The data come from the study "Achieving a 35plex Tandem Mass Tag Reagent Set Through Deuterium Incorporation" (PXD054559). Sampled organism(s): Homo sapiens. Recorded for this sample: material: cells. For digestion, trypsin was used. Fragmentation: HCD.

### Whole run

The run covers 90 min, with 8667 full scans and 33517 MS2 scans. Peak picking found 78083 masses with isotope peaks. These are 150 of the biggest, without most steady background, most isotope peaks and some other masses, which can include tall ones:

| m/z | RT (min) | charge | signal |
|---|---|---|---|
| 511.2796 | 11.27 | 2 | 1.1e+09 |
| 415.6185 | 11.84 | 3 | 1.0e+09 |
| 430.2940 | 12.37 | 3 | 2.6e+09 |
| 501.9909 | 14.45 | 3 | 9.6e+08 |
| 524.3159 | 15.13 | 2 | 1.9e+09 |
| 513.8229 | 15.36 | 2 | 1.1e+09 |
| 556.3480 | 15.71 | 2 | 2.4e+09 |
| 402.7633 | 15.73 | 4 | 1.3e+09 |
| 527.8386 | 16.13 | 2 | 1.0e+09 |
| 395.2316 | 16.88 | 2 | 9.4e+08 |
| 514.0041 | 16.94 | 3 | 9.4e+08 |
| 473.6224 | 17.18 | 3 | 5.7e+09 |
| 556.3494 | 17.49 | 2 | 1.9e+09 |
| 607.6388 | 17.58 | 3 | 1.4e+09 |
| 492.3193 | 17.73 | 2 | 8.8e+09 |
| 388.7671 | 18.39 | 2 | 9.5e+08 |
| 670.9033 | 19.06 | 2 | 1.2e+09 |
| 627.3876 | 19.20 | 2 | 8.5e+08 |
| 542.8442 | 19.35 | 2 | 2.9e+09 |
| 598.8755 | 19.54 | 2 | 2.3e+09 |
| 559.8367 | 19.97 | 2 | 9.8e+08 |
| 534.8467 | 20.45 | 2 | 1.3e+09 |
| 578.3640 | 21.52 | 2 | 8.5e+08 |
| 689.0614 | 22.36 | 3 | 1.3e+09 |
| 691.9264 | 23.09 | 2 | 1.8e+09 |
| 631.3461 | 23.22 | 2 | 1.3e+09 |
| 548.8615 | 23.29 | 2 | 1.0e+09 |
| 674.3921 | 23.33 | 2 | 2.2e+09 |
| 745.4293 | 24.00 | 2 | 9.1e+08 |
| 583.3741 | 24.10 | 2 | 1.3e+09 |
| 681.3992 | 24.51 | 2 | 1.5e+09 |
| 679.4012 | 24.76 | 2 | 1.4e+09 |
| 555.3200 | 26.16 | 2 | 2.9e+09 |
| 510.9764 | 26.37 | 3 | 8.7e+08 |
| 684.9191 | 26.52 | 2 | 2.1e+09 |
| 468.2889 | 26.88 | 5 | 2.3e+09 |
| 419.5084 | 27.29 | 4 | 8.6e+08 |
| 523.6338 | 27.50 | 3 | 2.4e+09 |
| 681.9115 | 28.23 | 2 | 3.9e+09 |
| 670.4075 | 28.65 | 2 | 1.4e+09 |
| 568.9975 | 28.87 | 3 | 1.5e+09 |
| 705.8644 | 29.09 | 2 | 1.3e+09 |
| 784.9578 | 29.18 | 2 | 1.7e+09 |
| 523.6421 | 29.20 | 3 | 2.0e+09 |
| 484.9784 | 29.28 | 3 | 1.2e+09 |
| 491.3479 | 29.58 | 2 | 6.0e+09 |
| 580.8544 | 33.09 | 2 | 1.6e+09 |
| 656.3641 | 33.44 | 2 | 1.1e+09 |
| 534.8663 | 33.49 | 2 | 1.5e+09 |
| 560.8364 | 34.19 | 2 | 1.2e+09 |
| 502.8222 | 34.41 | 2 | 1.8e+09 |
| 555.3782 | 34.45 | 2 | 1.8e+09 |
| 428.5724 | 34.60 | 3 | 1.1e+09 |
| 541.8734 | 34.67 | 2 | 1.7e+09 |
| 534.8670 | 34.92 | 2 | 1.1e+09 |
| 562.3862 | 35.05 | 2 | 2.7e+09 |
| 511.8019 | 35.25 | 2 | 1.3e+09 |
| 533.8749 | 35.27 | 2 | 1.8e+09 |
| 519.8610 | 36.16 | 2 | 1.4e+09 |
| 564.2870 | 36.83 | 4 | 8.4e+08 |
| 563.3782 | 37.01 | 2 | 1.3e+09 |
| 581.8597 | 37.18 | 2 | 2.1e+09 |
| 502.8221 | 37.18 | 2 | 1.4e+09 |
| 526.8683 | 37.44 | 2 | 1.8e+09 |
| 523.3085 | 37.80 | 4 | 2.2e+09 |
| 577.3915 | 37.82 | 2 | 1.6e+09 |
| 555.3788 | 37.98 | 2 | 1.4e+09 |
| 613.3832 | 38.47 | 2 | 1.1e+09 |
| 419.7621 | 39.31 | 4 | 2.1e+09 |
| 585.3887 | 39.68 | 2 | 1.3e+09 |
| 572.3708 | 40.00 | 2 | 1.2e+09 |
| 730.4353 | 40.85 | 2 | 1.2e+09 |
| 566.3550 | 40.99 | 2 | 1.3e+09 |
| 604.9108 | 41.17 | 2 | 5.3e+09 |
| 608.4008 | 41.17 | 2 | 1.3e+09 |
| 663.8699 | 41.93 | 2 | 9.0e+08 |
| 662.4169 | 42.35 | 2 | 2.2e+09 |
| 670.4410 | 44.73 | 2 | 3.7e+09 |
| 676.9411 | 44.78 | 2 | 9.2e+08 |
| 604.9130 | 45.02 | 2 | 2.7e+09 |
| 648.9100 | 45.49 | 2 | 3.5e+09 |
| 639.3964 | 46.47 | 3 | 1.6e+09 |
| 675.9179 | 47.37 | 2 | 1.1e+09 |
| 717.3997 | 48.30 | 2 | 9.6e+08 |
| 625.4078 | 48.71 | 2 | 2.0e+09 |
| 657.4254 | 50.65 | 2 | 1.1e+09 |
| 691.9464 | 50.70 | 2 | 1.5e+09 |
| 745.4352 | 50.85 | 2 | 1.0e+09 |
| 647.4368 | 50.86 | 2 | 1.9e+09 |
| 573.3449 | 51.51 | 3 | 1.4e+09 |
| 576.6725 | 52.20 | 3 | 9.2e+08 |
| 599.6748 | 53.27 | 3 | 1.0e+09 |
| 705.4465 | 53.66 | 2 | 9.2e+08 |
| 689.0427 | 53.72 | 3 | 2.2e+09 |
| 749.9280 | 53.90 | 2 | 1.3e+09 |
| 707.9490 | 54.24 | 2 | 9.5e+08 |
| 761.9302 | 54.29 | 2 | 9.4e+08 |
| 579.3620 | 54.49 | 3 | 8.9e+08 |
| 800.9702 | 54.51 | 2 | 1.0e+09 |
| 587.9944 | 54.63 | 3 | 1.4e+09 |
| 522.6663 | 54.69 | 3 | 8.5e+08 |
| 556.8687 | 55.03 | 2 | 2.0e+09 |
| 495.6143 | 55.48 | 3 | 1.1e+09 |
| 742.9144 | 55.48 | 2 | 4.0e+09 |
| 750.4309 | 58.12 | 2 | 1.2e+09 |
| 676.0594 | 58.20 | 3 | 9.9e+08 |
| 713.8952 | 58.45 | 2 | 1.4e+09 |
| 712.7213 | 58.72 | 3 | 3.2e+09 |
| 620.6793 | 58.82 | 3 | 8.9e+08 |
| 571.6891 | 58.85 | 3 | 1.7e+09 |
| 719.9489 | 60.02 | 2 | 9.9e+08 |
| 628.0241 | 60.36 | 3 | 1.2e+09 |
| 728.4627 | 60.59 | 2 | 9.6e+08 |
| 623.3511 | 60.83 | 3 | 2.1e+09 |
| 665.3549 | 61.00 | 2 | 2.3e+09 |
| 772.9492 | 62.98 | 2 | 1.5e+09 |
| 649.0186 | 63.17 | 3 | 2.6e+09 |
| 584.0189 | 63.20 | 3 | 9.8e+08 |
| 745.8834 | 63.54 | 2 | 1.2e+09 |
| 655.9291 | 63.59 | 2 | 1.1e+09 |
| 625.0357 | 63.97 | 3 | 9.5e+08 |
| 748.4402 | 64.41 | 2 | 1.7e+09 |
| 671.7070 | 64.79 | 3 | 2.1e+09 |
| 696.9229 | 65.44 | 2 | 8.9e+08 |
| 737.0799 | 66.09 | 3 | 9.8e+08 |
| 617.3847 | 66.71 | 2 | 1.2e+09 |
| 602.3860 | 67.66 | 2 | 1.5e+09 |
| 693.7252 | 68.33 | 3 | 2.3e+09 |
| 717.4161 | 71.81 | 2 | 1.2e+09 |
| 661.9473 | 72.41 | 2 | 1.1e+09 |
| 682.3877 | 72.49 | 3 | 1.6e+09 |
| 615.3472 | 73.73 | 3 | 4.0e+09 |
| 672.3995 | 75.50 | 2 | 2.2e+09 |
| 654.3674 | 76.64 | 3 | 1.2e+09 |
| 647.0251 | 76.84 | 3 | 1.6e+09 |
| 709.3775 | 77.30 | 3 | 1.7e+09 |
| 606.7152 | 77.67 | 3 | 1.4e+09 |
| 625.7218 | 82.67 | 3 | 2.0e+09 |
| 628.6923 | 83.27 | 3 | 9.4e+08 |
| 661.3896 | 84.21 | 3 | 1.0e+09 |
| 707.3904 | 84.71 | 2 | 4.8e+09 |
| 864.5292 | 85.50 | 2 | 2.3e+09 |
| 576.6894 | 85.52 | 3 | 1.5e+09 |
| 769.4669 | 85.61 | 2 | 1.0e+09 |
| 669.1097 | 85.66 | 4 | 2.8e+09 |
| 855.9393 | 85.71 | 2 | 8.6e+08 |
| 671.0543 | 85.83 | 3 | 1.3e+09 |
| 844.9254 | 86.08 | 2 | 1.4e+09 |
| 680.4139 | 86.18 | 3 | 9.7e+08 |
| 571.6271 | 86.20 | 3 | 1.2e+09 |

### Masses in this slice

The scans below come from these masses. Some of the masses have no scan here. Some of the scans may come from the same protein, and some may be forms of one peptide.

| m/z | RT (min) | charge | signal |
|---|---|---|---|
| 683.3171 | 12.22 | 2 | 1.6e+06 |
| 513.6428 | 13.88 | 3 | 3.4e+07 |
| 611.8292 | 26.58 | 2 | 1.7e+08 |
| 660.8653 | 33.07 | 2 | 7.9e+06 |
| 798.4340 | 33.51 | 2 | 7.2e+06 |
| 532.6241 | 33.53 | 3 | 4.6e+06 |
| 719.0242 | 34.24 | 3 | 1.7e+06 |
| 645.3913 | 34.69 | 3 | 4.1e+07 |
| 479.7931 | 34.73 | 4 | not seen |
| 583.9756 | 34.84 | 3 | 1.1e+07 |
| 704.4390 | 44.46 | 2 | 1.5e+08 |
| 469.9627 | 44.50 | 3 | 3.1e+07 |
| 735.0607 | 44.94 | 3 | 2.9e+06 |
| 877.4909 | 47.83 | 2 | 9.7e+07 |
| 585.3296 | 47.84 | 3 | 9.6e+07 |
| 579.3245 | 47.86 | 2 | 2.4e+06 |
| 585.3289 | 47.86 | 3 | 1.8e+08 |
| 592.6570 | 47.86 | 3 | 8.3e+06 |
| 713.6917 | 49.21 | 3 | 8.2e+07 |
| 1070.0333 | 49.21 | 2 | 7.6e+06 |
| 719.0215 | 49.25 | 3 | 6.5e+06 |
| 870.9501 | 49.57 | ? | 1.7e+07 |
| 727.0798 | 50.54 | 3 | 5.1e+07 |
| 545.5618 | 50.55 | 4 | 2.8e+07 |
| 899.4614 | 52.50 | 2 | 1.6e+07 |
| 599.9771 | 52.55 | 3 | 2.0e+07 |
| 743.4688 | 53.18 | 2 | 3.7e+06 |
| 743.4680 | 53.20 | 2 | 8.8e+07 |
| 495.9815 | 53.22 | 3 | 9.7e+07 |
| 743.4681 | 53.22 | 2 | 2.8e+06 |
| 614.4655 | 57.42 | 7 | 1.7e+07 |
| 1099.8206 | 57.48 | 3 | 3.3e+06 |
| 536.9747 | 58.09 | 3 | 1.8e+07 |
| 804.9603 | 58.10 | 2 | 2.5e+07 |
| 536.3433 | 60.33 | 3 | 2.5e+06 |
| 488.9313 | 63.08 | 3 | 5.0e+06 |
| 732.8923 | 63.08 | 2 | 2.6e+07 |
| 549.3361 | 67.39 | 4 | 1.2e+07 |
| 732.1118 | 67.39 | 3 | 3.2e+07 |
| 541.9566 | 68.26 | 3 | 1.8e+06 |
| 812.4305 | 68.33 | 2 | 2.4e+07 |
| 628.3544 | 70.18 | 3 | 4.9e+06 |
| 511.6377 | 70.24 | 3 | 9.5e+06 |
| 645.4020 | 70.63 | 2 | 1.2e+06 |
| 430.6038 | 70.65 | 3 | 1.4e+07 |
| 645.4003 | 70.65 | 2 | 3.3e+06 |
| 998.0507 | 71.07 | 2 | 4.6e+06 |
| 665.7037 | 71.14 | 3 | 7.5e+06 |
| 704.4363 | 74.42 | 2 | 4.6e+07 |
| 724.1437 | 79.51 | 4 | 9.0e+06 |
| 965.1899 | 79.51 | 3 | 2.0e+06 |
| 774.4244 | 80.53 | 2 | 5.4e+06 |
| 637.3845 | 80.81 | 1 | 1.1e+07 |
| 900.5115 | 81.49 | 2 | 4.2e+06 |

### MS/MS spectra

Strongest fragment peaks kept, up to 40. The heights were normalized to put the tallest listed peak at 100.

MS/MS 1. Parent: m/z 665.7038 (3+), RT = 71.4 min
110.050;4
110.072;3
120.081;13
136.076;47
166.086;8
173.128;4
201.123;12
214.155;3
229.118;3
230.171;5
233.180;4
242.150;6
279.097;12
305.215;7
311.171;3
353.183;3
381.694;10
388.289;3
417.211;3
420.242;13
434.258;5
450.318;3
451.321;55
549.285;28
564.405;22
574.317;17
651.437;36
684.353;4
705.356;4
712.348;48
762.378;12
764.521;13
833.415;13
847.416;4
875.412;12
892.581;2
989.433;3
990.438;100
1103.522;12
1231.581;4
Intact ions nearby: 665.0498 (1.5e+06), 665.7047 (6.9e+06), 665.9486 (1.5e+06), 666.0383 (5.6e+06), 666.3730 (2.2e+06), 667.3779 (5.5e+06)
ID: [TMTpro]-EDYYDIQLSIK[TMTpro] [0.99]
Source protein: Ubiquitin carboxyl-terminal hydrolase 7 (USP7, Q93009)
Ion assignments: {"y1": 451.321, "y2": 564.405, "y3": 651.437, "y4": 764.521, "y5": 892.581, "b1": 434.258, "b2": 549.285, "b3": 712.348, "b4": 875.412, "b5": 990.438, "b6": 1103.522, "b7": 1231.581, "a3": 684.353, "a4": 847.416, "internal LS-CO": 173.128, "internal LS": 201.123, "internal IQ-CO": 214.155, "internal DI": 229.118, "internal IQ": 242.150, "internal DY": 279.097, "Imm-Y": 136.076, "intact tag": 305.215}

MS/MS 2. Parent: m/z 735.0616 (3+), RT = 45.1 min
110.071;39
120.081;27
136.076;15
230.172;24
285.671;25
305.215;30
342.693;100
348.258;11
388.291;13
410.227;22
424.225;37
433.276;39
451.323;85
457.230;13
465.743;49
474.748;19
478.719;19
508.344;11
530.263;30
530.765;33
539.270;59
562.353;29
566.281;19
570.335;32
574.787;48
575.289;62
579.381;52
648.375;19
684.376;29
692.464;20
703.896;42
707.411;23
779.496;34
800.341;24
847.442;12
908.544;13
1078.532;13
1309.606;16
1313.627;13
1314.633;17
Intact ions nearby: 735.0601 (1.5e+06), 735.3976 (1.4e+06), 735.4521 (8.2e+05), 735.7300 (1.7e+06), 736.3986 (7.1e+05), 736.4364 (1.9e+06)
ID: [TMTpro]-QHNYTEAFESLQK[TMTpro] [0.99]
Source protein: Muskelin (MKLN1, Q9UL63)
Ion assignments: {"y1": 451.323, "y2": 579.381, "y3": 692.464, "y4": 779.496, "y5": 908.544, "b1": 433.276, "b2": 570.335, "b2++": 285.671, "b3": 684.376, "b3++": 342.693, "b4": 847.442, "b4++": 424.225, "b5++": 474.748, "b6++": 539.270, "b7++": 574.787, "y2-NH3": 562.353, "b5-H2O++": 465.743, "b6-H2O++": 530.263, "b7-NH3++": 566.281, "Imm-H": 110.071, "Imm-F": 120.081, "Imm-Y": 136.076, "intact tag": 305.215, "b6-H2O++ 13C": 530.765, "b7++ 13C": 575.289}

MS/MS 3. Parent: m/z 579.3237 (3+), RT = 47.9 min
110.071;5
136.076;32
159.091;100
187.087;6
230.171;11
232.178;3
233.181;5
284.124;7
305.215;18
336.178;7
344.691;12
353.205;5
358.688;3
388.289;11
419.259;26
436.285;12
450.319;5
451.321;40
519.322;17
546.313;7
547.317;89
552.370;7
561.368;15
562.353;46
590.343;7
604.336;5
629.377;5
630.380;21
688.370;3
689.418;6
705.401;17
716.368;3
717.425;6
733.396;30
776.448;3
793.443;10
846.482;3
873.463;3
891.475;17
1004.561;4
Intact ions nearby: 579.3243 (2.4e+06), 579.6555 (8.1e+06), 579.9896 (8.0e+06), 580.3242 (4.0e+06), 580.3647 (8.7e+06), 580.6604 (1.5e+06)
ID: [TMTpro]-NQWIDNVE[Dehydrated]K[TMTpro] [0.80]; else [TMTpro]-NQWID[Dehydrated]NVEK[TMTpro] [0.10]
These differ only in where the modification sits.
Source protein: Vinculin (VCL, P18206)
Ion assignments (top candidate): {"y1": 451.321, "y2": 562.353, "b1": 419.259, "b2": 547.317, "b3": 733.396, "b4": 846.482, "y5-NH3": 873.463, "b3-NH3": 716.368, "a2": 519.322, "a3": 705.401, "Imm-W": 159.091, "intact tag": 305.215}

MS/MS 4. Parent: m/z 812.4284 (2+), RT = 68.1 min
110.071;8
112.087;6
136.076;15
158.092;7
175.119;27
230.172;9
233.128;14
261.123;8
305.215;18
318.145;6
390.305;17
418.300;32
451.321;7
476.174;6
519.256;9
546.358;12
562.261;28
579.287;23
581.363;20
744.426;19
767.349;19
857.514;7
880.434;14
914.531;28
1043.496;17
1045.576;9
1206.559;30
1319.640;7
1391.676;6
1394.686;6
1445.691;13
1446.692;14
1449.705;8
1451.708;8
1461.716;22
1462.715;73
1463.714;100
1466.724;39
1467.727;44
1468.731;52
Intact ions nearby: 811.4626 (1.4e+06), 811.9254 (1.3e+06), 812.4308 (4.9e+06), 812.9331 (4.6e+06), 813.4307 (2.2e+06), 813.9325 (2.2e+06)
ID: [TMTpro]-LYYLGMPYGSR [0.99]
Source protein: Dipeptidyl peptidase 9 (DPP9, Q86TI2)
Ion assignments: {"y1": 175.119, "y5": 579.287, "y7": 767.349, "y8": 880.434, "y9": 1043.496, "y10": 1206.559, "b1": 418.300, "b2": 581.363, "b3": 744.426, "b4": 857.514, "b5": 914.531, "b6": 1045.576, "y1-NH3": 158.092, "y5-NH3": 562.261, "a1": 390.305, "internal PYG": 318.145, "Imm-R-NH3": 112.087, "Imm-Y": 136.076, "intact tag": 305.215}

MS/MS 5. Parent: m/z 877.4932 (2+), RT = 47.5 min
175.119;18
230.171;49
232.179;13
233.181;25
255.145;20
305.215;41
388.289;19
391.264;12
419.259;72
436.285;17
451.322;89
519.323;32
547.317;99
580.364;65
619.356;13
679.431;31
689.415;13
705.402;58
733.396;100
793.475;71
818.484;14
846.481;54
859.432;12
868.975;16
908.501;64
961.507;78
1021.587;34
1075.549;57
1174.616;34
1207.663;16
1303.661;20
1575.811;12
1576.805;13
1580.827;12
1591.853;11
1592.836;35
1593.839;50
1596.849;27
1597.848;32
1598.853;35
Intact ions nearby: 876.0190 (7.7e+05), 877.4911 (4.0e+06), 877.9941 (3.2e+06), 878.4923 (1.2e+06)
ID: [TMTpro]-NQWIDNVEK[TMTpro] [0.99]
Source protein: Vinculin (VCL, P18206)
Ion assignments: {"y1": 451.322, "y2": 580.364, "y3": 679.431, "y4": 793.475, "y5": 908.501, "y6": 1021.587, "y7": 1207.663, "b1": 419.259, "b2": 547.317, "b3": 733.396, "b4": 846.481, "b5": 961.507, "b6": 1075.549, "b7": 1174.616, "b8": 1303.661, "a1": 391.264, "a2": 519.323, "a3": 705.402, "a4": 818.484, "precursor-NH3++": 868.975, "intact tag": 305.215}

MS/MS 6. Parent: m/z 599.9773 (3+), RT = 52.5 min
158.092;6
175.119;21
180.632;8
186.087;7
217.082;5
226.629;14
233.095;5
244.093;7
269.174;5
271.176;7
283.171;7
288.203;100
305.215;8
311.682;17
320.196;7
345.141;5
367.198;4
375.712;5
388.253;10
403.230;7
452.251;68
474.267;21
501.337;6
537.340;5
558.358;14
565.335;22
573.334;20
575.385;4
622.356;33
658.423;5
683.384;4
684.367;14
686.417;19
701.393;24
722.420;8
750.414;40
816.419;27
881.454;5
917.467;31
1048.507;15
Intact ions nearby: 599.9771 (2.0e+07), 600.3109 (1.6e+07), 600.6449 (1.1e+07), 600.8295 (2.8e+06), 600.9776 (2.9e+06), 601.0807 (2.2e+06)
ID: [TMTpro]-M[Oxidation]LGQMTDQVADLR [0.99]
Source protein: Vinculin (VCL, P18206)
Ion assignments: {"y1": 175.119, "y2": 288.203, "y3": 403.230, "y4": 474.267, "y5": 573.334, "y6": 701.393, "y7": 816.419, "y8": 917.467, "y9": 1048.507, "b1": 452.251, "b2": 565.335, "b3": 622.356, "b4": 750.414, "b5": 881.454, "y1-NH3": 158.092, "y2-NH3": 271.176, "y6-H2O": 683.384, "y6-NH3": 684.367, "b2-CH4SO": 501.337, "b3-CH4SO": 558.358, "b4-CH4SO": 686.417, "a2": 537.340, "a4": 722.420, "internal GQ": 186.087, "internal TD": 217.082, "internal MT": 233.095, "internal DQ": 244.093, "internal TDQ": 345.141, "intact tag": 305.215}

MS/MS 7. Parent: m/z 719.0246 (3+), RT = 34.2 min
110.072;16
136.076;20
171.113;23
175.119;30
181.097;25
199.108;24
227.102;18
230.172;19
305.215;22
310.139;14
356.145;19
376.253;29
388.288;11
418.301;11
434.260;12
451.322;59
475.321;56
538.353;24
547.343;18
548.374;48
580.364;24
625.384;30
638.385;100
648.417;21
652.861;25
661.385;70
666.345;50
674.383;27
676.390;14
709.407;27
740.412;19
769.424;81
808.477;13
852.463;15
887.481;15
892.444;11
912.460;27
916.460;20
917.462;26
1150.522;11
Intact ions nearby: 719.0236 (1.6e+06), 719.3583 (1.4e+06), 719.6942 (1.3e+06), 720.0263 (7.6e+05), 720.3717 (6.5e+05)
ID: [TMTpro]-AVYMM[Oxidation]PTEGDDSSK[TMTpro] [0.99]
Source protein: Ubiquitin carboxyl-terminal hydrolase 7 (USP7, Q93009)
Ion assignments: {"y1": 451.322, "y2": 538.353, "y3": 625.384, "y4": 740.412, "y6": 912.460, "b1": 376.253, "b2": 475.321, "b3": 638.385, "b4": 769.424, "b5": 916.460, "b5-CH4SO": 852.463, "internal PT-CO": 171.113, "internal PT-H2O": 181.097, "internal PT": 199.108, "Imm-Y": 136.076, "intact tag": 305.215}

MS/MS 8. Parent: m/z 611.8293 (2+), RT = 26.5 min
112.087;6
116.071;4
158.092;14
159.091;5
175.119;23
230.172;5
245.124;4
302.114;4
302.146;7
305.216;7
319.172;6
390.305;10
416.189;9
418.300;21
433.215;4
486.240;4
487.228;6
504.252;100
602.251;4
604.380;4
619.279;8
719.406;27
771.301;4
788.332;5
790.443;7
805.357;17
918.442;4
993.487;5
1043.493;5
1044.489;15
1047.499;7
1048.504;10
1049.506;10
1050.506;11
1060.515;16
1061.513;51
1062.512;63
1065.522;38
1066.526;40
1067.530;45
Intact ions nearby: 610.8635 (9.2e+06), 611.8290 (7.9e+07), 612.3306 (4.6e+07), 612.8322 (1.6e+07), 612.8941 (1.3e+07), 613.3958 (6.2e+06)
ID: [TMTpro]-IWDANGSR [0.99]
Source protein: Thymidylate synthase (TYMS, P04818)
Ion assignments: {"y1": 175.119, "y3": 319.172, "y4": 433.215, "y5": 504.252, "y6": 619.279, "y7": 805.357, "b1": 418.300, "b2": 604.380, "b3": 719.406, "b4": 790.443, "y1-NH3": 158.092, "y2-NH3": 245.124, "y3-NH3": 302.146, "y4-NH3": 416.189, "y5-H2O": 486.240, "y5-NH3": 487.228, "y6-NH3": 602.251, "y7-NH3": 788.332, "a1": 390.305, "internal WD": 302.114, "Imm-R-NH3": 112.087, "Imm-W": 159.091, "intact tag": 305.216}

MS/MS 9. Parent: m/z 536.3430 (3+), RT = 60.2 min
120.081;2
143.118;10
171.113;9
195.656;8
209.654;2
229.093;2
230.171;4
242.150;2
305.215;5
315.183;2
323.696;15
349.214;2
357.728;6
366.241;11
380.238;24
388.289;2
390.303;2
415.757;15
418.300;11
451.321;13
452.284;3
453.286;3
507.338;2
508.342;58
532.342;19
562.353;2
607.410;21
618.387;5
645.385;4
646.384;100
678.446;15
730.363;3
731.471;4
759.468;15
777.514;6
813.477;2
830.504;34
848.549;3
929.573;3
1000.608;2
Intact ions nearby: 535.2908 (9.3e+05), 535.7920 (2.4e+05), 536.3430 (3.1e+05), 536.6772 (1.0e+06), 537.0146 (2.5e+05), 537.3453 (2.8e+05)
ID: [TMTpro]-INNIAVAVGK[TMTpro] [0.99]
Source protein: Integral membrane protein GPR180 (GPR180, Q86V85)
Ion assignments: {"y1": 451.321, "y2": 508.342, "y3": 607.410, "y4": 678.446, "y5": 777.514, "y6": 848.549, "b1": 418.300, "b2": 532.342, "b3": 646.384, "b4": 759.468, "b5": 830.504, "b6": 929.573, "b7": 1000.608, "b5-NH3": 813.477, "a1": 390.303, "a3": 618.387, "a4": 731.471, "internal AV-CO": 143.118, "internal AV": 171.113, "internal NN": 229.093, "internal AVA": 242.150, "intact tag": 305.215}

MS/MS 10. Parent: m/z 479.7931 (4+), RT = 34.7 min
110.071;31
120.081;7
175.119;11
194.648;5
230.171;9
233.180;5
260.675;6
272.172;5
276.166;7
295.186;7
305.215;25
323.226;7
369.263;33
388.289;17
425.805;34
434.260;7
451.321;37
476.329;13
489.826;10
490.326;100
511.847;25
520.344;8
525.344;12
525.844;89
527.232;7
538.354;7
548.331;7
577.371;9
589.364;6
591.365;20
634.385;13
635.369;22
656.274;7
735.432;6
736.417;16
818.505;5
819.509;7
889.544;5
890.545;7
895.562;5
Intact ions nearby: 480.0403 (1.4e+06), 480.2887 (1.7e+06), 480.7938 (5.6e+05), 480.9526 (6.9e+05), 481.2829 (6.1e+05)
ID: [TMTpro]-K[TMTpro]LEAMT[Dehydrated]NSK[TMTpro] [0.50]; else [TMTpro]-K[TMTpro]LEAMTNS[Dehydrated]K[TMTpro] [0.40]
These differ only in where the modification sits.
Source protein: Vinculin (VCL, P18206)
Ion assignments (top candidate): {"y1": 451.321, "y2": 538.354, "y4": 735.432, "b1++": 369.263, "b2++": 425.805, "b3++": 490.326, "b4++": 525.844, "b5++": 591.365, "y2-H2O": 520.344, "y2-H2O++": 260.675, "y3-H2O": 634.385, "y3-NH3": 635.369, "intact tag": 305.215}

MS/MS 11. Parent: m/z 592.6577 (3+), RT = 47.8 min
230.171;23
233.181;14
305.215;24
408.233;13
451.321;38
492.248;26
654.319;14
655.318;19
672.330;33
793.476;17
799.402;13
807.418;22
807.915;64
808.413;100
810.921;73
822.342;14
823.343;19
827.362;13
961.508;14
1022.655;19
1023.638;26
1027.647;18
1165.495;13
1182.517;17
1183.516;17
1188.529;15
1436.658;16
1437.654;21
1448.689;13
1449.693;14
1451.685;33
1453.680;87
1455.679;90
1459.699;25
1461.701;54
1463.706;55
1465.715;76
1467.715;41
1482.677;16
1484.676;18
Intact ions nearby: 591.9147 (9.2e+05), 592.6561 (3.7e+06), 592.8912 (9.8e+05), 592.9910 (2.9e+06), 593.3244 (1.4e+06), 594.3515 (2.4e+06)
ID: [TMTpro]-NQWIDNVEK[TMTpro] with a sodium ion in place of a proton (+21.982 Da) (unlocalised) [0.25]
Source protein: Vinculin (VCL, P18206), if the peptide is right
Ion assignments: {"y1": 451.321, "y4": 793.476, "intact tag": 305.215}

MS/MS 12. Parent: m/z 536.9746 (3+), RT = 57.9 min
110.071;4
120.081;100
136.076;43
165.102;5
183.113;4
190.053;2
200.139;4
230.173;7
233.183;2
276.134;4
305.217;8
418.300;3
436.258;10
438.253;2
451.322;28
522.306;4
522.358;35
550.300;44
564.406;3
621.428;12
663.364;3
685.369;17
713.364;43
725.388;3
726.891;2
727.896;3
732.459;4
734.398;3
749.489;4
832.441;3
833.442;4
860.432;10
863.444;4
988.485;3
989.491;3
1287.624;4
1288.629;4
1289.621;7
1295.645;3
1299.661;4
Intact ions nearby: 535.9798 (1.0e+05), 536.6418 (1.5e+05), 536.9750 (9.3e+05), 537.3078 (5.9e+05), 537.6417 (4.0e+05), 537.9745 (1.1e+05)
ID: [TMTpro]-MNYFQVAK[TMTpro] [0.99]
Source protein: Ubiquitin carboxyl-terminal hydrolase 7 (USP7, Q93009)
Ion assignments: {"y1": 451.322, "y2": 522.358, "y3": 621.428, "y4": 749.489, "b1": 436.258, "b2": 550.300, "b3": 713.364, "b4": 860.432, "b5": 988.485, "y4-NH3": 732.459, "a2": 522.306, "a3": 685.369, "a4": 832.441, "internal FQ": 276.134, "Imm-F": 120.081, "Imm-Y": 136.076, "intact tag": 305.217, "b5 13C": 989.491}

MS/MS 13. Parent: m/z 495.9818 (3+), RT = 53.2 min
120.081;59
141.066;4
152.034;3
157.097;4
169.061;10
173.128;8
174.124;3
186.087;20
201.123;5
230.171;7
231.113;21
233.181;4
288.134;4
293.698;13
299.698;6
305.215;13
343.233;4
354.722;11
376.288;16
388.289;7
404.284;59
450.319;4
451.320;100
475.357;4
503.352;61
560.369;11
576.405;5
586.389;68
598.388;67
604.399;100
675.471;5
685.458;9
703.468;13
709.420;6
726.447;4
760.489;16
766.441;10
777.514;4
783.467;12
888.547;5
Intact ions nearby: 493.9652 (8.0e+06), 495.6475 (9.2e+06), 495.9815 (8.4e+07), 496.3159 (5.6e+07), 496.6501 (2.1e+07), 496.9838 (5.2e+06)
ID: [TMTpro]-VVTVGQFK[TMTpro] [0.99]
Source protein: Vacuolar protein sorting-associated protein 29 (VPS29, Q9UBQ0)
Ion assignments: {"y1": 451.320, "y2": 598.388, "y2++": 299.698, "y3": 726.447, "y4": 783.467, "b1": 404.284, "b2": 503.352, "b3": 604.399, "b4": 703.468, "b5": 760.489, "b6": 888.547, "y3-NH3": 709.420, "y4-NH3": 766.441, "b3-H2O": 586.389, "b4-H2O": 685.458, "a1": 376.288, "a2": 475.357, "a3": 576.405, "a4": 675.471, "internal VG": 157.097, "internal VT-CO": 173.128, "internal GQ": 186.087, "internal VT": 201.123, "Imm-F": 120.081, "intact tag": 305.215}

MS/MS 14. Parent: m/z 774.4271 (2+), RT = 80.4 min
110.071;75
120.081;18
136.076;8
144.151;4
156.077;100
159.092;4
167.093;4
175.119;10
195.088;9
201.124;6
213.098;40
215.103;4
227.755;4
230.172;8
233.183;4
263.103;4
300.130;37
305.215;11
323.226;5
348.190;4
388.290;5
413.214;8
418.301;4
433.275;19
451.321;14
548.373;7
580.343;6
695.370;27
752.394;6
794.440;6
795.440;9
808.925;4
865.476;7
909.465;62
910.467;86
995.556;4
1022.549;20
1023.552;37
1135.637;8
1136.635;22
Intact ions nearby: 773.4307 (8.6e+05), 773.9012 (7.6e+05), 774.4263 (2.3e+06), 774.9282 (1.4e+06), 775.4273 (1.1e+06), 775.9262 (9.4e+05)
ID: [TMTpro]-QFDVDILISGH [0.99]
Source protein: Vacuolar protein sorting-associated protein 29 (VPS29, Q9UBQ0)
Ion assignments: {"y1": 156.077, "y2": 213.098, "y3": 300.130, "y4": 413.214, "b1": 433.275, "b2": 580.343, "b3": 695.370, "b4": 794.440, "b5": 909.465, "b6": 1022.549, "b7": 1135.637, "y2-H2O": 195.088, "internal IS": 201.124, "internal DV": 215.103, "internal FD": 263.103, "Imm-H": 110.071, "Imm-F": 120.081, "intact tag": 305.215}

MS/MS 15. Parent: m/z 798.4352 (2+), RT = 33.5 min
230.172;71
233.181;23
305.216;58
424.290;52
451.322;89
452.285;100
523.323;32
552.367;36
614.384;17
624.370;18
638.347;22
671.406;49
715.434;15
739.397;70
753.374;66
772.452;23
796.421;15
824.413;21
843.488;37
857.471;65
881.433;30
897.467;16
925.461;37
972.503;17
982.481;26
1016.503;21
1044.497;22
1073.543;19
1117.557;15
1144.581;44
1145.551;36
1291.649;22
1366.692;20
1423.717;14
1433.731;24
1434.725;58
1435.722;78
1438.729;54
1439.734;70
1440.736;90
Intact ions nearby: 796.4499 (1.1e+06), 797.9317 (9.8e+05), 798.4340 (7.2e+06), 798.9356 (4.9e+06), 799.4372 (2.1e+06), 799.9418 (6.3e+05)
ID: [TMTpro]-FGEDAGYTK[TMTpro] [0.98]
Source protein: Ubiquitin thioesterase OTU1 (YOD1, Q5VVQ6)
Ion assignments: {"y1": 451.322, "y2": 552.367, "y3": 715.434, "y4": 772.452, "y5": 843.488, "y8": 1144.581, "b1": 452.285, "b3": 638.347, "b4": 753.374, "b5": 824.413, "b6": 881.433, "b7": 1044.497, "b8": 1145.551, "a1": 424.290, "a7": 1016.503, "intact tag": 305.216}
Probable second peptide in the scan: [TMTpro]-FATDGEGYK[TMTpro] [z=2] - b2 523.323, y2 614.384, b3 624.370, y3 671.406, b4 739.397, b5 796.421, y5 857.471, b6 925.461, y6 972.503, b7 982.481, y7 1073.543

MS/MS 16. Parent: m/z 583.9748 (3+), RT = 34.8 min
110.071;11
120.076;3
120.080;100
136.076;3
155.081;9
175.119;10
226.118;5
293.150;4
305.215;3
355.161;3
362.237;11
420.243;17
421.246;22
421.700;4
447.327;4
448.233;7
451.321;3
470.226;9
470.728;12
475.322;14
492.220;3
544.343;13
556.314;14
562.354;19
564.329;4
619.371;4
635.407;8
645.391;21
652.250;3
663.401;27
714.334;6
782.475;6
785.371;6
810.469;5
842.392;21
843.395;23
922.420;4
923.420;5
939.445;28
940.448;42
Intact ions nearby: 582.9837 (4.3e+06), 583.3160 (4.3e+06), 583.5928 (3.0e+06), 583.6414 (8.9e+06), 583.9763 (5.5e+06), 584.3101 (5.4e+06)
ID: [TMTpro]-GLSTFPGAEHC[Carbamidomethyl]LR isolated at M+1 [0.99]
Source protein: 28S rRNA (cytosine-C(5))-methyltransferase (NSUN5, Q96P11) (or a close relative)
Ion assignments: {"y1": 175.119, "y3": 448.233, "y4++": 293.150, "y5": 714.334, "y6": 785.371, "y7": 842.392, "y7++": 421.700, "y8": 939.445, "y8++": 470.226, "b1": 362.237, "b2": 475.322, "b3": 562.354, "b4": 663.401, "b5": 810.469, "y8-NH3": 922.420, "b3-H2O": 544.343, "b4-H2O": 645.391, "a2": 447.327, "a4": 635.407, "a5": 782.475, "internal PG": 155.081, "internal PGA": 226.118, "internal PGAE": 355.161, "internal PGAEH": 492.220, "internal PGAEHC[Carbamidomethyl]": 652.250, "Imm-H": 110.071, "Imm-F": 120.080, "intact tag": 305.215, "y8++ 13C": 470.728, "y7 13C": 843.395, "y8-NH3 13C": 923.420, "y8 13C": 940.448}

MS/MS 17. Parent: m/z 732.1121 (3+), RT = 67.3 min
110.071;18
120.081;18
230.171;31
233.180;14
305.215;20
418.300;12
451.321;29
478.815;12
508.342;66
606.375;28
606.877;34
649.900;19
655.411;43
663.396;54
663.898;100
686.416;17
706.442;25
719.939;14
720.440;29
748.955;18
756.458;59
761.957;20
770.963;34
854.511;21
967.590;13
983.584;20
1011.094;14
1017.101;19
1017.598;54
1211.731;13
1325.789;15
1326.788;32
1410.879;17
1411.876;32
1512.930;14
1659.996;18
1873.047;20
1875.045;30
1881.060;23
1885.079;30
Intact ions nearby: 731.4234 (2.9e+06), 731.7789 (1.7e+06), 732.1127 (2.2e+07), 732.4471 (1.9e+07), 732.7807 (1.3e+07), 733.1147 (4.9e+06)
ID: [TMTpro]-LERPAIVQNITFGK[TMTpro] [0.99]
Source protein: Muskelin (MKLN1, Q9UL63)
Ion assignments: {"y1": 451.321, "y2": 508.342, "y3": 655.411, "y4": 756.458, "y6": 983.584, "b1": 418.300, "b8++": 606.375, "b9": 1325.789, "b9++": 663.396, "b10++": 719.939, "b3-NH3": 686.416, "b5-NH3": 854.511, "b6-NH3": 967.590, "Imm-F": 120.081, "intact tag": 305.215, "b8++ 13C": 606.877}

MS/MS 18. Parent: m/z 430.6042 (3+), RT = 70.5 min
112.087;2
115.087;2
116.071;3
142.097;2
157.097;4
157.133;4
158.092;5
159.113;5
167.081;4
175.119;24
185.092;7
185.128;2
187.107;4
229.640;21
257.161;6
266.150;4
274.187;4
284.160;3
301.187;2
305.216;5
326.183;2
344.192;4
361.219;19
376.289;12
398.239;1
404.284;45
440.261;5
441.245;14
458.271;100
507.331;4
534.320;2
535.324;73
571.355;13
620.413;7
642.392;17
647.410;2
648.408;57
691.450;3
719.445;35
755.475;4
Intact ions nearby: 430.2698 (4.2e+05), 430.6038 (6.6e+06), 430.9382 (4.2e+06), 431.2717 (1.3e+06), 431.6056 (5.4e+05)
ID: [TMTpro]-VMLALPSVR [0.99]
Source protein: Protein phosphatase 1 regulatory subunit 7 (PPP1R7, Q15435)
Ion assignments: {"y1": 175.119, "y2": 274.187, "y3": 361.219, "y4": 458.271, "y4++": 229.640, "y5": 571.355, "y6": 642.392, "y7": 755.475, "b1": 404.284, "b2": 535.324, "b3": 648.408, "b4": 719.445, "y1-NH3": 158.092, "y2-NH3": 257.161, "y3-NH3": 344.192, "y4-H2O": 440.261, "y4-NH3": 441.245, "a1": 376.289, "a2": 507.331, "a3": 620.413, "a4": 691.450, "internal PS-CO": 157.097, "internal LA-CO": 157.133, "internal SV-CO": 159.113, "internal PS-H2O": 167.081, "internal PS": 185.092, "internal LA": 185.128, "internal SV": 187.107, "internal PSV-H2O": 266.150, "internal PSV": 284.160, "Imm-R-NH3": 112.087, "intact tag": 305.216}

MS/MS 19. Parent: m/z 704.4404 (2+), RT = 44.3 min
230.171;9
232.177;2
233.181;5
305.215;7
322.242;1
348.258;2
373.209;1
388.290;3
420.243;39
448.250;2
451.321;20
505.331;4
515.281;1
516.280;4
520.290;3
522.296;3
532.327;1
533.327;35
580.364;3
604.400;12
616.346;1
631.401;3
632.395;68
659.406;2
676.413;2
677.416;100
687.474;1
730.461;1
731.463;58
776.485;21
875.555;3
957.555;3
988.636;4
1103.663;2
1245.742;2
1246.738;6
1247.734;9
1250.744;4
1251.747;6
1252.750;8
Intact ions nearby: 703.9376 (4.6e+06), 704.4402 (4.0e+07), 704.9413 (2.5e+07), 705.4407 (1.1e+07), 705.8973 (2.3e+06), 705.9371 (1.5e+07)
ID: [TMTpro]-DLVVPEK[TMTpro] [0.99]
Source protein: Mitotic spindle assembly checkpoint protein MAD2A (MAD2L1, Q13257)
Ion assignments: {"y1": 451.321, "y2": 580.364, "y3": 677.416, "y4": 776.485, "y5": 875.555, "y6": 988.636, "b1": 420.243, "b2": 533.327, "b3": 632.395, "b4": 731.463, "b6": 957.555, "y3-H2O": 659.406, "a2": 505.331, "a3": 604.400, "intact tag": 305.215}

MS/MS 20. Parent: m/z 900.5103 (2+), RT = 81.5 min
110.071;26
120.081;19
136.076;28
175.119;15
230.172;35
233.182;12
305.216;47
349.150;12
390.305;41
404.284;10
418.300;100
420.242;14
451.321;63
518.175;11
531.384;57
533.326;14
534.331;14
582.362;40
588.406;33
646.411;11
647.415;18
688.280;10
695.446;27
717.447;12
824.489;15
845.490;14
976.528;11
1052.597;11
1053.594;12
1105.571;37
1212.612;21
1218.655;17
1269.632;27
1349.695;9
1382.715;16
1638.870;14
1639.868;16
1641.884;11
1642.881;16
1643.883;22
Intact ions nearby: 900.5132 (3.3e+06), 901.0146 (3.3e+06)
ID: [TMTpro]-LLGPC[Carbamidomethyl]MEIMK[TMTpro] [0.99]
Source protein: cAMP-dependent protein kinase type II-beta regulatory subunit (PRKAR2B, P31323)
Ion assignments: {"y1": 451.321, "y2": 582.362, "y3": 695.446, "y4": 824.489, "y7": 1212.612, "y8": 1269.632, "y9": 1382.715, "b1": 418.300, "b2": 531.384, "b3": 588.406, "b5": 845.490, "b6": 976.528, "b7": 1105.571, "b8": 1218.655, "b9": 1349.695, "a1": 390.305, "internal PC[Carbamidomethyl]ME": 518.175, "intact tag": 305.216}

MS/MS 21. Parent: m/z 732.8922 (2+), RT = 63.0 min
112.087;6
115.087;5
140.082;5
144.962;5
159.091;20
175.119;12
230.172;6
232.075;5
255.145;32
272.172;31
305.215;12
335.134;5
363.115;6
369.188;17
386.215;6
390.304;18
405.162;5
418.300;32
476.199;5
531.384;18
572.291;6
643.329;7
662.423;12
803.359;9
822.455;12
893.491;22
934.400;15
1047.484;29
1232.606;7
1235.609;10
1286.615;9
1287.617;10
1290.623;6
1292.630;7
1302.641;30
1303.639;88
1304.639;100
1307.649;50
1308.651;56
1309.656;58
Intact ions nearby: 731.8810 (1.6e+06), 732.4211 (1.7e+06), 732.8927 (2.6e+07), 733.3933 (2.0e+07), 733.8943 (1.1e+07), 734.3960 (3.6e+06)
ID: [TMTpro]-IIMC[Carbamidomethyl]AWNPR [0.99]
Source protein: Thymidylate synthase (TYMS, P04818)
Ion assignments: {"y1": 175.119, "y2": 272.172, "y3": 386.215, "y4": 572.291, "y5": 643.329, "y6": 803.359, "y7": 934.400, "y8": 1047.484, "b1": 418.300, "b2": 531.384, "b3": 662.423, "b4": 822.455, "b5": 893.491, "y2-NH3": 255.145, "y3-NH3": 369.188, "a1": 390.304, "internal MC[Carbamidomethyl]A": 363.115, "internal IMC[Carbamidomethyl]": 405.162, "internal IMC[Carbamidomethyl]A": 476.199, "Imm-R-NH3": 112.087, "Imm-W": 159.091, "intact tag": 305.215}

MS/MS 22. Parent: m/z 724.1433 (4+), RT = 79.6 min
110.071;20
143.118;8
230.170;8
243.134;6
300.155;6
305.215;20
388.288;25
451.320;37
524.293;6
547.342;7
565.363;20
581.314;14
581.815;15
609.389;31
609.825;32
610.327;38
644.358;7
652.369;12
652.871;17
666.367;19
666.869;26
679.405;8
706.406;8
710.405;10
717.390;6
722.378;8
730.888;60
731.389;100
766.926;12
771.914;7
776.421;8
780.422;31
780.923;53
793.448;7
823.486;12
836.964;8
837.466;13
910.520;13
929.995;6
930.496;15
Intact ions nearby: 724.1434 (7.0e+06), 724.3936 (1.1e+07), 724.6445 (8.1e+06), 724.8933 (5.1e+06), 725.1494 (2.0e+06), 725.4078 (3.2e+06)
ID: [TMTpro]-ELYLSHNGIEVIEGLENNNK[TMTpro] [0.99]
Source protein: Protein phosphatase 1 regulatory subunit 7 (PPP1R7, Q15435)
Ion assignments: {"y1": 451.320, "y2": 565.363, "y3": 679.405, "y4": 793.448, "b2": 547.342, "b3": 710.405, "b4": 823.486, "b5": 910.520, "b6++": 524.293, "b7++": 581.314, "b8++": 609.825, "b9++": 666.367, "b10++": 730.888, "b11++": 780.422, "b12++": 836.964, "b14++": 929.995, "y4-NH3": 776.421, "b10-NH3++": 722.378, "b11-NH3++": 771.914, "internal IE": 243.134, "internal GIE": 300.155, "Imm-H": 110.071, "intact tag": 305.215, "b7++ 13C": 581.815, "b8++ 13C": 610.327, "b9++ 13C": 666.869, "b10++ 13C": 731.389, "b11++ 13C": 780.923, "b12++ 13C": 837.466}

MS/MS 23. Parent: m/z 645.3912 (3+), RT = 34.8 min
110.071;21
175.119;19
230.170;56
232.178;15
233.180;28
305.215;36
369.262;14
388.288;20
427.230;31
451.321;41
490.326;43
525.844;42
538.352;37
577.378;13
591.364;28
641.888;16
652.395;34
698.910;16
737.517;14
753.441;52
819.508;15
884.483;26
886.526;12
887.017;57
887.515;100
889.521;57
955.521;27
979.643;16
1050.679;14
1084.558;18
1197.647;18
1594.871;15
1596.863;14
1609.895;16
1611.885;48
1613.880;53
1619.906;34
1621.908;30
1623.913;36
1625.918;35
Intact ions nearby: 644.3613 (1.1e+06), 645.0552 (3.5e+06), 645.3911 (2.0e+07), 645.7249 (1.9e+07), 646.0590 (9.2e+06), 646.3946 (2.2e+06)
ID: [TMTpro]-K[TMTpro]LEAMTNSK[TMTpro] [0.99]
Source protein: Vinculin (VCL, P18206)
Ion assignments: {"y1": 451.321, "y2": 538.352, "y3": 652.395, "y4": 753.441, "y5": 884.483, "y6": 955.521, "y7": 1084.558, "y8": 1197.647, "b1": 737.517, "b1++": 369.262, "b3": 979.643, "b3++": 490.326, "b4": 1050.679, "b4++": 525.844, "b5++": 591.364, "b6++": 641.888, "b7++": 698.910, "intact tag": 305.215}

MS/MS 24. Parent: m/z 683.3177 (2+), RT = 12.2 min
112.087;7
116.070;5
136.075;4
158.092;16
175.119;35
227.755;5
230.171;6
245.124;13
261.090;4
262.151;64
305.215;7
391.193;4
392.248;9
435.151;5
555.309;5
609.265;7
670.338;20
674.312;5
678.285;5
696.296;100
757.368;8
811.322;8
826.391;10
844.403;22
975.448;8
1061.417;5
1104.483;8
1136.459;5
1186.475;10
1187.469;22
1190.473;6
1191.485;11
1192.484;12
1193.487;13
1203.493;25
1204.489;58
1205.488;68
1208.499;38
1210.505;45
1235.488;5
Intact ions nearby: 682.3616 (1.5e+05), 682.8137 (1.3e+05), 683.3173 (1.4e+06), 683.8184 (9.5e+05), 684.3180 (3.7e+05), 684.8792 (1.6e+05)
ID: [TMTpro]-SYDSSMESR [0.99]
Source protein: Pre-mRNA-splicing factor CWC22 homolog (CWC22, Q9HCG8)
Ion assignments: {"y1": 175.119, "y2": 262.151, "y3": 391.193, "y5": 609.265, "y6": 696.296, "y7": 811.322, "b1": 392.248, "b2": 555.309, "b3": 670.338, "b4": 757.368, "b5": 844.403, "b6": 975.448, "b7": 1104.483, "y1-NH3": 158.092, "y2-NH3": 245.124, "y6-H2O": 678.285, "b5-H2O": 826.391, "precursor-H2O++": 674.312, "internal ME": 261.090, "internal SSME": 435.151, "Imm-R-NH3": 112.087, "Imm-Y": 136.075, "intact tag": 305.215}

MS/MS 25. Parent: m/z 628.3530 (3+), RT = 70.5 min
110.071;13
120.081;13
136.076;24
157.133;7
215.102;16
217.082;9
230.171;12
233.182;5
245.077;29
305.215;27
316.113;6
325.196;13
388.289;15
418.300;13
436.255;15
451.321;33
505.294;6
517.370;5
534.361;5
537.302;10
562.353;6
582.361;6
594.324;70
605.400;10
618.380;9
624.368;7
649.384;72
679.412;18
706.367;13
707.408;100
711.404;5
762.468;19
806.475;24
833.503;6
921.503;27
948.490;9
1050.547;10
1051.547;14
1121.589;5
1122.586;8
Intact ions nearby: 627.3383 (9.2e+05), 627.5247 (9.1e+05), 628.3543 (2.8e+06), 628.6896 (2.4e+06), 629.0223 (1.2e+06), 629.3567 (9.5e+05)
ID: [TMTpro]-MTGLVDEAIDT[Dehydrated]K[TMTpro] [0.85]; else [TMTpro]-MTGLVDEAID[Dehydrated]TK[TMTpro] [0.05]
These differ only in where the modification sits.
Source protein: Vinculin (VCL, P18206)
Ion assignments (top candidate): {"y1": 451.321, "y2": 534.361, "y3": 649.384, "y3++": 325.196, "y4": 762.468, "y5": 833.503, "b1": 436.255, "b2": 537.302, "b3": 594.324, "b4": 707.408, "b5": 806.475, "b6": 921.503, "b7": 1050.547, "b8": 1121.589, "a4": 679.412, "internal VD": 215.102, "internal DE-CO": 217.082, "internal DE": 245.077, "internal DEA": 316.113, "intact tag": 305.215}

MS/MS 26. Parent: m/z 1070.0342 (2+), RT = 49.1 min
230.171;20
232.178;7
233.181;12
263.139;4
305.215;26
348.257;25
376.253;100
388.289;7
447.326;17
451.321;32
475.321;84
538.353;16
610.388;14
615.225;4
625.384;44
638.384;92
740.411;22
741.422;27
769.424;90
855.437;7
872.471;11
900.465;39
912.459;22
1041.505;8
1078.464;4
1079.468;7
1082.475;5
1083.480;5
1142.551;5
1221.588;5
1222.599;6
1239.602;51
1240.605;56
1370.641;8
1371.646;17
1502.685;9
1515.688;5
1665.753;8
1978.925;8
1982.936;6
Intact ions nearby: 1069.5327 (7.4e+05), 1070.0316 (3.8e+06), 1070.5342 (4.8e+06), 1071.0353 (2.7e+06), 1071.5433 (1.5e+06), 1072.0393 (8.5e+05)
Against scan 7, this peptide measures about 16.00 Da lighter. The peaks in common include scan 7's b2, b3, b4, y1, y2, y3, y4 and y6. Shifted by that mass: that scan's b5 to 900.465.
ID: [TMTpro]-AVYMMPTEGDDSSK[TMTpro] [0.99]
Source protein: Ubiquitin carboxyl-terminal hydrolase 7 (USP7, Q93009)
Ion assignments: {"y1": 451.321, "y2": 538.353, "y3": 625.384, "y4": 740.411, "y5": 855.437, "y6": 912.459, "y7": 1041.505, "y8": 1142.551, "y9": 1239.602, "y10": 1370.641, "b1": 376.253, "b2": 475.321, "b3": 638.384, "b4": 769.424, "b5": 900.465, "y9-H2O": 1221.588, "a1": 348.257, "a2": 447.326, "a3": 610.388, "a5": 872.471, "internal VY": 263.139, "internal PTEGDD": 615.225, "intact tag": 305.215, "y9-H2O 13C": 1222.599, "y9 13C": 1240.605}

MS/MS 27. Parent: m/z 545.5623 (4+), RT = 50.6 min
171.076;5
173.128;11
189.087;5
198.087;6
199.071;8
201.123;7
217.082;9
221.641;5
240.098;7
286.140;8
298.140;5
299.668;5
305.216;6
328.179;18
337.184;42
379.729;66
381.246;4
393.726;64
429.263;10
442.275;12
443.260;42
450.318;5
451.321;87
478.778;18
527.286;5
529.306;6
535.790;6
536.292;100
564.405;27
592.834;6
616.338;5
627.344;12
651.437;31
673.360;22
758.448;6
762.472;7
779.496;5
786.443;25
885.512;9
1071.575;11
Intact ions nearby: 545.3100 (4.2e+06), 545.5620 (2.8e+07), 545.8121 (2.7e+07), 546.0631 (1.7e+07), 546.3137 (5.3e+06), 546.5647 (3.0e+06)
ID: [TMTpro]-HSSGIVADLSEQSLK[TMTpro] [0.99]
Source protein: Protein phosphatase 1 regulatory subunit 7 (PPP1R7, Q15435)
Ion assignments: {"y1": 451.321, "y2": 564.405, "y3": 651.437, "y4": 779.496, "b1": 442.275, "b1++": 221.641, "b2": 529.306, "b3": 616.338, "b4": 673.360, "b4++": 337.184, "b5": 786.443, "b5++": 393.726, "b6": 885.512, "b6++": 443.260, "b7++": 478.778, "b8": 1071.575, "b8++": 536.292, "b9++": 592.834, "y4-NH3": 762.472, "y4-H2O++": 381.246, "b3-H2O++": 299.668, "b4-H2O++": 328.179, "b8-H2O++": 527.286, "b10-H2O++": 627.344, "a5": 758.448, "internal LS-CO": 173.128, "internal SE-CO": 189.087, "internal SE-H2O": 199.071, "internal LS": 201.123, "internal SE": 217.082, "internal VAD": 286.140, "intact tag": 305.216}

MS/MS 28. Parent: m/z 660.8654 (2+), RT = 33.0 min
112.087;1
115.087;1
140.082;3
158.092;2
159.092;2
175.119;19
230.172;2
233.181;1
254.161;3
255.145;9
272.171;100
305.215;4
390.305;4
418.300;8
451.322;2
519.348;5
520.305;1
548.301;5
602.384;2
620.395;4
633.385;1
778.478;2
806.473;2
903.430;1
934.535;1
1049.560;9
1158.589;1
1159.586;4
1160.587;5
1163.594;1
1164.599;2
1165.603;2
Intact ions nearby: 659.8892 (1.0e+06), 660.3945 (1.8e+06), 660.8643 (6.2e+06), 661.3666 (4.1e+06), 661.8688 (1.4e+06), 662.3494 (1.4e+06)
ID: [TMTpro]-ITTWQDPR [0.99]
Source protein: WW domain-containing transcription regulator protein 1 (WWTR1, Q9GZV5)
Ion assignments: {"y1": 175.119, "y2": 272.171, "y7": 903.430, "b1": 418.300, "b2": 519.348, "b3": 620.395, "b4": 806.473, "b5": 934.535, "b6": 1049.560, "y1-NH3": 158.092, "y2-H2O": 254.161, "y2-NH3": 255.145, "b3-H2O": 602.384, "a1": 390.305, "a4": 778.478, "Imm-R-NH3": 112.087, "Imm-W": 159.092, "intact tag": 305.215}

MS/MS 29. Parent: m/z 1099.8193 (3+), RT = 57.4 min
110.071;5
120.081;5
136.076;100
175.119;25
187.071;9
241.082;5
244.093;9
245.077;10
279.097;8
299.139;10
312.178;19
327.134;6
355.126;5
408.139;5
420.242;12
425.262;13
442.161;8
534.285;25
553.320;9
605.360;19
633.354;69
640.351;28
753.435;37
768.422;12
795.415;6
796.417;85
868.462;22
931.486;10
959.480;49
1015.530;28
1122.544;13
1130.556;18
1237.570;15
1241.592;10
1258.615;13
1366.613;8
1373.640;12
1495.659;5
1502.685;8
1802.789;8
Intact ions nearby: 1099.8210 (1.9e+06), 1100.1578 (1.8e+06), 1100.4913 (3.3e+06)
ID: [TMTpro]-DNVYYYDEEGGGEEDQDFDLSQLHR [0.99]
Source protein: Cadherin-1 (CDH1, P12830)
Ion assignments: {"y1": 175.119, "y2": 312.178, "y3": 425.262, "y4": 553.320, "y5": 640.351, "y6": 753.435, "y7": 868.462, "y8": 1015.530, "y9": 1130.556, "y10": 1258.615, "y11": 1373.640, "y12": 1502.685, "y16": 1802.789, "b1": 420.242, "b2": 534.285, "b3": 633.354, "b4": 796.417, "b5": 959.480, "b6": 1122.544, "b7": 1237.570, "b8": 1366.613, "b9": 1495.659, "y10-NH3": 1241.592, "a3": 605.360, "a4": 768.422, "a5": 931.486, "internal EG": 187.071, "internal DQ": 244.093, "internal DE": 245.077, "internal YD": 279.097, "internal YY-CO": 299.139, "internal YY": 327.134, "internal YDE": 408.139, "internal YYD": 442.161, "Imm-H": 110.071, "Imm-F": 120.081, "Imm-Y": 136.076}

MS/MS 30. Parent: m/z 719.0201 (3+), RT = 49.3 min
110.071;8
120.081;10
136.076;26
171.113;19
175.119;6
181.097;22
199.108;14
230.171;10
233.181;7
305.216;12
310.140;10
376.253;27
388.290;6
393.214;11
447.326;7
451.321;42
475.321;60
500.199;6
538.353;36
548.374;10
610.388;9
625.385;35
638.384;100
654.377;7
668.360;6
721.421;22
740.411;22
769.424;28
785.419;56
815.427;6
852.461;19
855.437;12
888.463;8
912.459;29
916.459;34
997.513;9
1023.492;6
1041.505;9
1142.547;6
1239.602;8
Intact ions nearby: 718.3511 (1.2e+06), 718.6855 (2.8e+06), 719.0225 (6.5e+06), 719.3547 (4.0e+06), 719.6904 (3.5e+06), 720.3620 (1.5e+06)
Same precursor as scan 7, but 15 min later. A modification may sit on another residue here, which would move the fragments between the two sites. The peaks in common include scan 7's b2, b3, b5, y1, y2, y3, y4 and y6.
ID: [TMTpro]-AVYM[Oxidation]MPTEGDDSSK[TMTpro] [0.85]; else [TMTpro]-AVYMM[Oxidation]PTEGDDSSK[TMTpro] [0.05]
These differ only in where the modification sits.
Source protein: Ubiquitin carboxyl-terminal hydrolase 7 (USP7, Q93009)
Ion assignments (top candidate): {"y1": 451.321, "y2": 538.353, "y3": 625.385, "y4": 740.411, "y5": 855.437, "y6": 912.459, "y7": 1041.505, "y8": 1142.547, "y9": 1239.602, "b1": 376.253, "b2": 475.321, "b3": 638.384, "b4": 785.419, "b5": 916.459, "y7-H2O": 1023.492, "b4-CH4SO": 721.421, "b5-CH4SO": 852.461, "a2": 447.326, "a3": 610.388, "a5": 888.463, "internal PT-CO": 171.113, "internal PT-H2O": 181.097, "internal PT": 199.108, "internal PTEGD": 500.199, "Imm-Y": 136.076, "intact tag": 305.216}

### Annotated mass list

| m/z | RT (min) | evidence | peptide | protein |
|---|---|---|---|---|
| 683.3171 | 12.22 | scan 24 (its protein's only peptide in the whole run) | [TMTpro]-SYDSSMESR | CWC22 (rests on one peptide) |
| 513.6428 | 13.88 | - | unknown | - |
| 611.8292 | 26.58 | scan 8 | [TMTpro]-IWDANGSR | TYMS |
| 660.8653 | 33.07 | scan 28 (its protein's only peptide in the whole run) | [TMTpro]-ITTWQDPR | WWTR1 (rests on one peptide) |
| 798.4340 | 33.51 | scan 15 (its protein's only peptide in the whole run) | [TMTpro]-FGEDAGYTK[TMTpro] | YOD1 (rests on one peptide) |
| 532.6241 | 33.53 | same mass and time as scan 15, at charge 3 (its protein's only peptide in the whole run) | [TMTpro]-FGEDAGYTK[TMTpro] | YOD1 (rests on one peptide) |
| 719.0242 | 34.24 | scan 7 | [TMTpro]-AVYMM[Oxidation]PTEGDDSSK[TMTpro] | USP7 |
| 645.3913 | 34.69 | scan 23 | [TMTpro]-K[TMTpro]LEAMTNSK[TMTpro] | VCL |
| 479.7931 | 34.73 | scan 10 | [TMTpro]-K[TMTpro]LEAMT[Dehydrated]NSK[TMTpro] (site uncertain) | VCL |
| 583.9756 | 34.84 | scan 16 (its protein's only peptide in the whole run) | [TMTpro]-GLSTFPGAEHC[Carbamidomethyl]LR isolated at M+1 | NSUN5 (or a close relative) (rests on one peptide) |
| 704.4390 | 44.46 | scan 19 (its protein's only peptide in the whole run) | [TMTpro]-DLVVPEK[TMTpro] | MAD2L1 (rests on one peptide) |
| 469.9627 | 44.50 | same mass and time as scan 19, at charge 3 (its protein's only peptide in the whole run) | [TMTpro]-DLVVPEK[TMTpro] | MAD2L1 (rests on one peptide) |
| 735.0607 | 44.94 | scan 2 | [TMTpro]-QHNYTEAFESLQK[TMTpro] | MKLN1 |
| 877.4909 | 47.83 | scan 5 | [TMTpro]-NQWIDNVEK[TMTpro] | VCL |
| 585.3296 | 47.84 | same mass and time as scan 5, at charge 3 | [TMTpro]-NQWIDNVEK[TMTpro] | VCL |
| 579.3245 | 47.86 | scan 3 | [TMTpro]-NQWIDNVE[Dehydrated]K[TMTpro] (site uncertain) | VCL |
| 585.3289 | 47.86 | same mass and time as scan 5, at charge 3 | [TMTpro]-NQWIDNVEK[TMTpro] | VCL |
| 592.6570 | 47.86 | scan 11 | [TMTpro]-NQWIDNVEK[TMTpro] plus a sodium ion in place of a proton (+21.982 Da), site not determined (only a guess) | VCL, if the peptide is right |
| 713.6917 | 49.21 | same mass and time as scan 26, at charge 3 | [TMTpro]-AVYMMPTEGDDSSK[TMTpro] | USP7 |
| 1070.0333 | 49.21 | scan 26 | [TMTpro]-AVYMMPTEGDDSSK[TMTpro] | USP7 |
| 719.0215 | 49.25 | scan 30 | [TMTpro]-AVYM[Oxidation]MPTEGDDSSK[TMTpro] (site uncertain) | USP7 |
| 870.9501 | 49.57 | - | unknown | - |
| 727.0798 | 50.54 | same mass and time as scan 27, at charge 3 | [TMTpro]-HSSGIVADLSEQSLK[TMTpro] | PPP1R7 |
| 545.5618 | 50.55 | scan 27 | [TMTpro]-HSSGIVADLSEQSLK[TMTpro] | PPP1R7 |
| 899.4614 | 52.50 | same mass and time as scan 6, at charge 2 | [TMTpro]-M[Oxidation]LGQMTDQVADLR | VCL |
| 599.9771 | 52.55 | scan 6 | [TMTpro]-M[Oxidation]LGQMTDQVADLR | VCL |
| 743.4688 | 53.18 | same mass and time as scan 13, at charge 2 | [TMTpro]-VVTVGQFK[TMTpro] | VPS29 |
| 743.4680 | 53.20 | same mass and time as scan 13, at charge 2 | [TMTpro]-VVTVGQFK[TMTpro] | VPS29 |
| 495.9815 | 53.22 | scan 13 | [TMTpro]-VVTVGQFK[TMTpro] | VPS29 |
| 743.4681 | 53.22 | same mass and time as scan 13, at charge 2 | [TMTpro]-VVTVGQFK[TMTpro] | VPS29 |
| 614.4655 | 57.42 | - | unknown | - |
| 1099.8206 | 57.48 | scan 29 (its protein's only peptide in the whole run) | [TMTpro]-DNVYYYDEEGGGEEDQDFDLSQLHR | CDH1 (rests on one peptide) |
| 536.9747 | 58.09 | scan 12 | [TMTpro]-MNYFQVAK[TMTpro] | USP7 |
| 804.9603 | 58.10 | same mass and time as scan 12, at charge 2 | [TMTpro]-MNYFQVAK[TMTpro] | USP7 |
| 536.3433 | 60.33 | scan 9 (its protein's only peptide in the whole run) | [TMTpro]-INNIAVAVGK[TMTpro] | GPR180 (rests on one peptide) |
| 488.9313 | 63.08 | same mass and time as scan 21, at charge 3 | [TMTpro]-IIMC[Carbamidomethyl]AWNPR | TYMS |
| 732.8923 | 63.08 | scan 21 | [TMTpro]-IIMC[Carbamidomethyl]AWNPR | TYMS |
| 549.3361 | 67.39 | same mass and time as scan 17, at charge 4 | [TMTpro]-LERPAIVQNITFGK[TMTpro] | MKLN1 |
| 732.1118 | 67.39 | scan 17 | [TMTpro]-LERPAIVQNITFGK[TMTpro] | MKLN1 |
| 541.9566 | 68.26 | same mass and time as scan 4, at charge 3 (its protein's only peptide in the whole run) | [TMTpro]-LYYLGMPYGSR | DPP9 (rests on one peptide) |
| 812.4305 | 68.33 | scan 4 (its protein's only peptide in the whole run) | [TMTpro]-LYYLGMPYGSR | DPP9 (rests on one peptide) |
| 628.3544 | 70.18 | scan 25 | [TMTpro]-MTGLVDEAIDT[Dehydrated]K[TMTpro] (site uncertain) | VCL |
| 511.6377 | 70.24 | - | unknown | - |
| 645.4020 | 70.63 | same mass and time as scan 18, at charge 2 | [TMTpro]-VMLALPSVR | PPP1R7 |
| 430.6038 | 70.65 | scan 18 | [TMTpro]-VMLALPSVR | PPP1R7 |
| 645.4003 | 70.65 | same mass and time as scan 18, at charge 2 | [TMTpro]-VMLALPSVR | PPP1R7 |
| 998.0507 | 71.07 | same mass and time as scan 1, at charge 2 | [TMTpro]-EDYYDIQLSIK[TMTpro] | USP7 |
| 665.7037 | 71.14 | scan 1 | [TMTpro]-EDYYDIQLSIK[TMTpro] | USP7 |
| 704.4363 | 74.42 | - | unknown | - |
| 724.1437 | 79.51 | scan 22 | [TMTpro]-ELYLSHNGIEVIEGLENNNK[TMTpro] | PPP1R7 |
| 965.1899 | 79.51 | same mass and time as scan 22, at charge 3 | [TMTpro]-ELYLSHNGIEVIEGLENNNK[TMTpro] | PPP1R7 |
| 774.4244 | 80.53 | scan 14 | [TMTpro]-QFDVDILISGH | VPS29 |
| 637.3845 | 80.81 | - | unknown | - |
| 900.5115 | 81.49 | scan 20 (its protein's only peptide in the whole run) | [TMTpro]-LLGPC[Carbamidomethyl]MEIMK[TMTpro] | PRKAR2B (rests on one peptide) |

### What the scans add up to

- Scans 1, 7, 12, 26 and 30: 3 peptides of Ubiquitin carboxyl-terminal hydrolase 7 (USP7, Q93009). These scans cover residues 241-254, 345-355 and 817-824 of its 1102 residues.
- Scans 2 and 17: 2 peptides of Muskelin (MKLN1, Q9UL63). These scans cover residues 62-75 and 186-198 of its 735 residues.
- Scans 3, 5, 6, 10, 23 and 25: 4 peptides of Vinculin (VCL, P18206). These scans cover residues 327-339, 373-381 and 700-720 of its 1134 residues. Scan 11 may belong here too.
- Scans 8 and 21: 2 peptides of Thymidylate synthase (TYMS, P04818). These scans cover residues 108-115 and 177-185 of its 313 residues.
- Scans 13 and 14: 2 peptides of Vacuolar protein sorting-associated protein 29 (VPS29, Q9UBQ0). These scans cover residues 74-81 and 105-115 of its 182 residues.
- Scans 18, 22 and 27: 3 peptides of Protein phosphatase 1 regulatory subunit 7 (PPP1R7, Q15435). These scans cover residues 35-49, 256-275 and 343-351 of its 360 residues.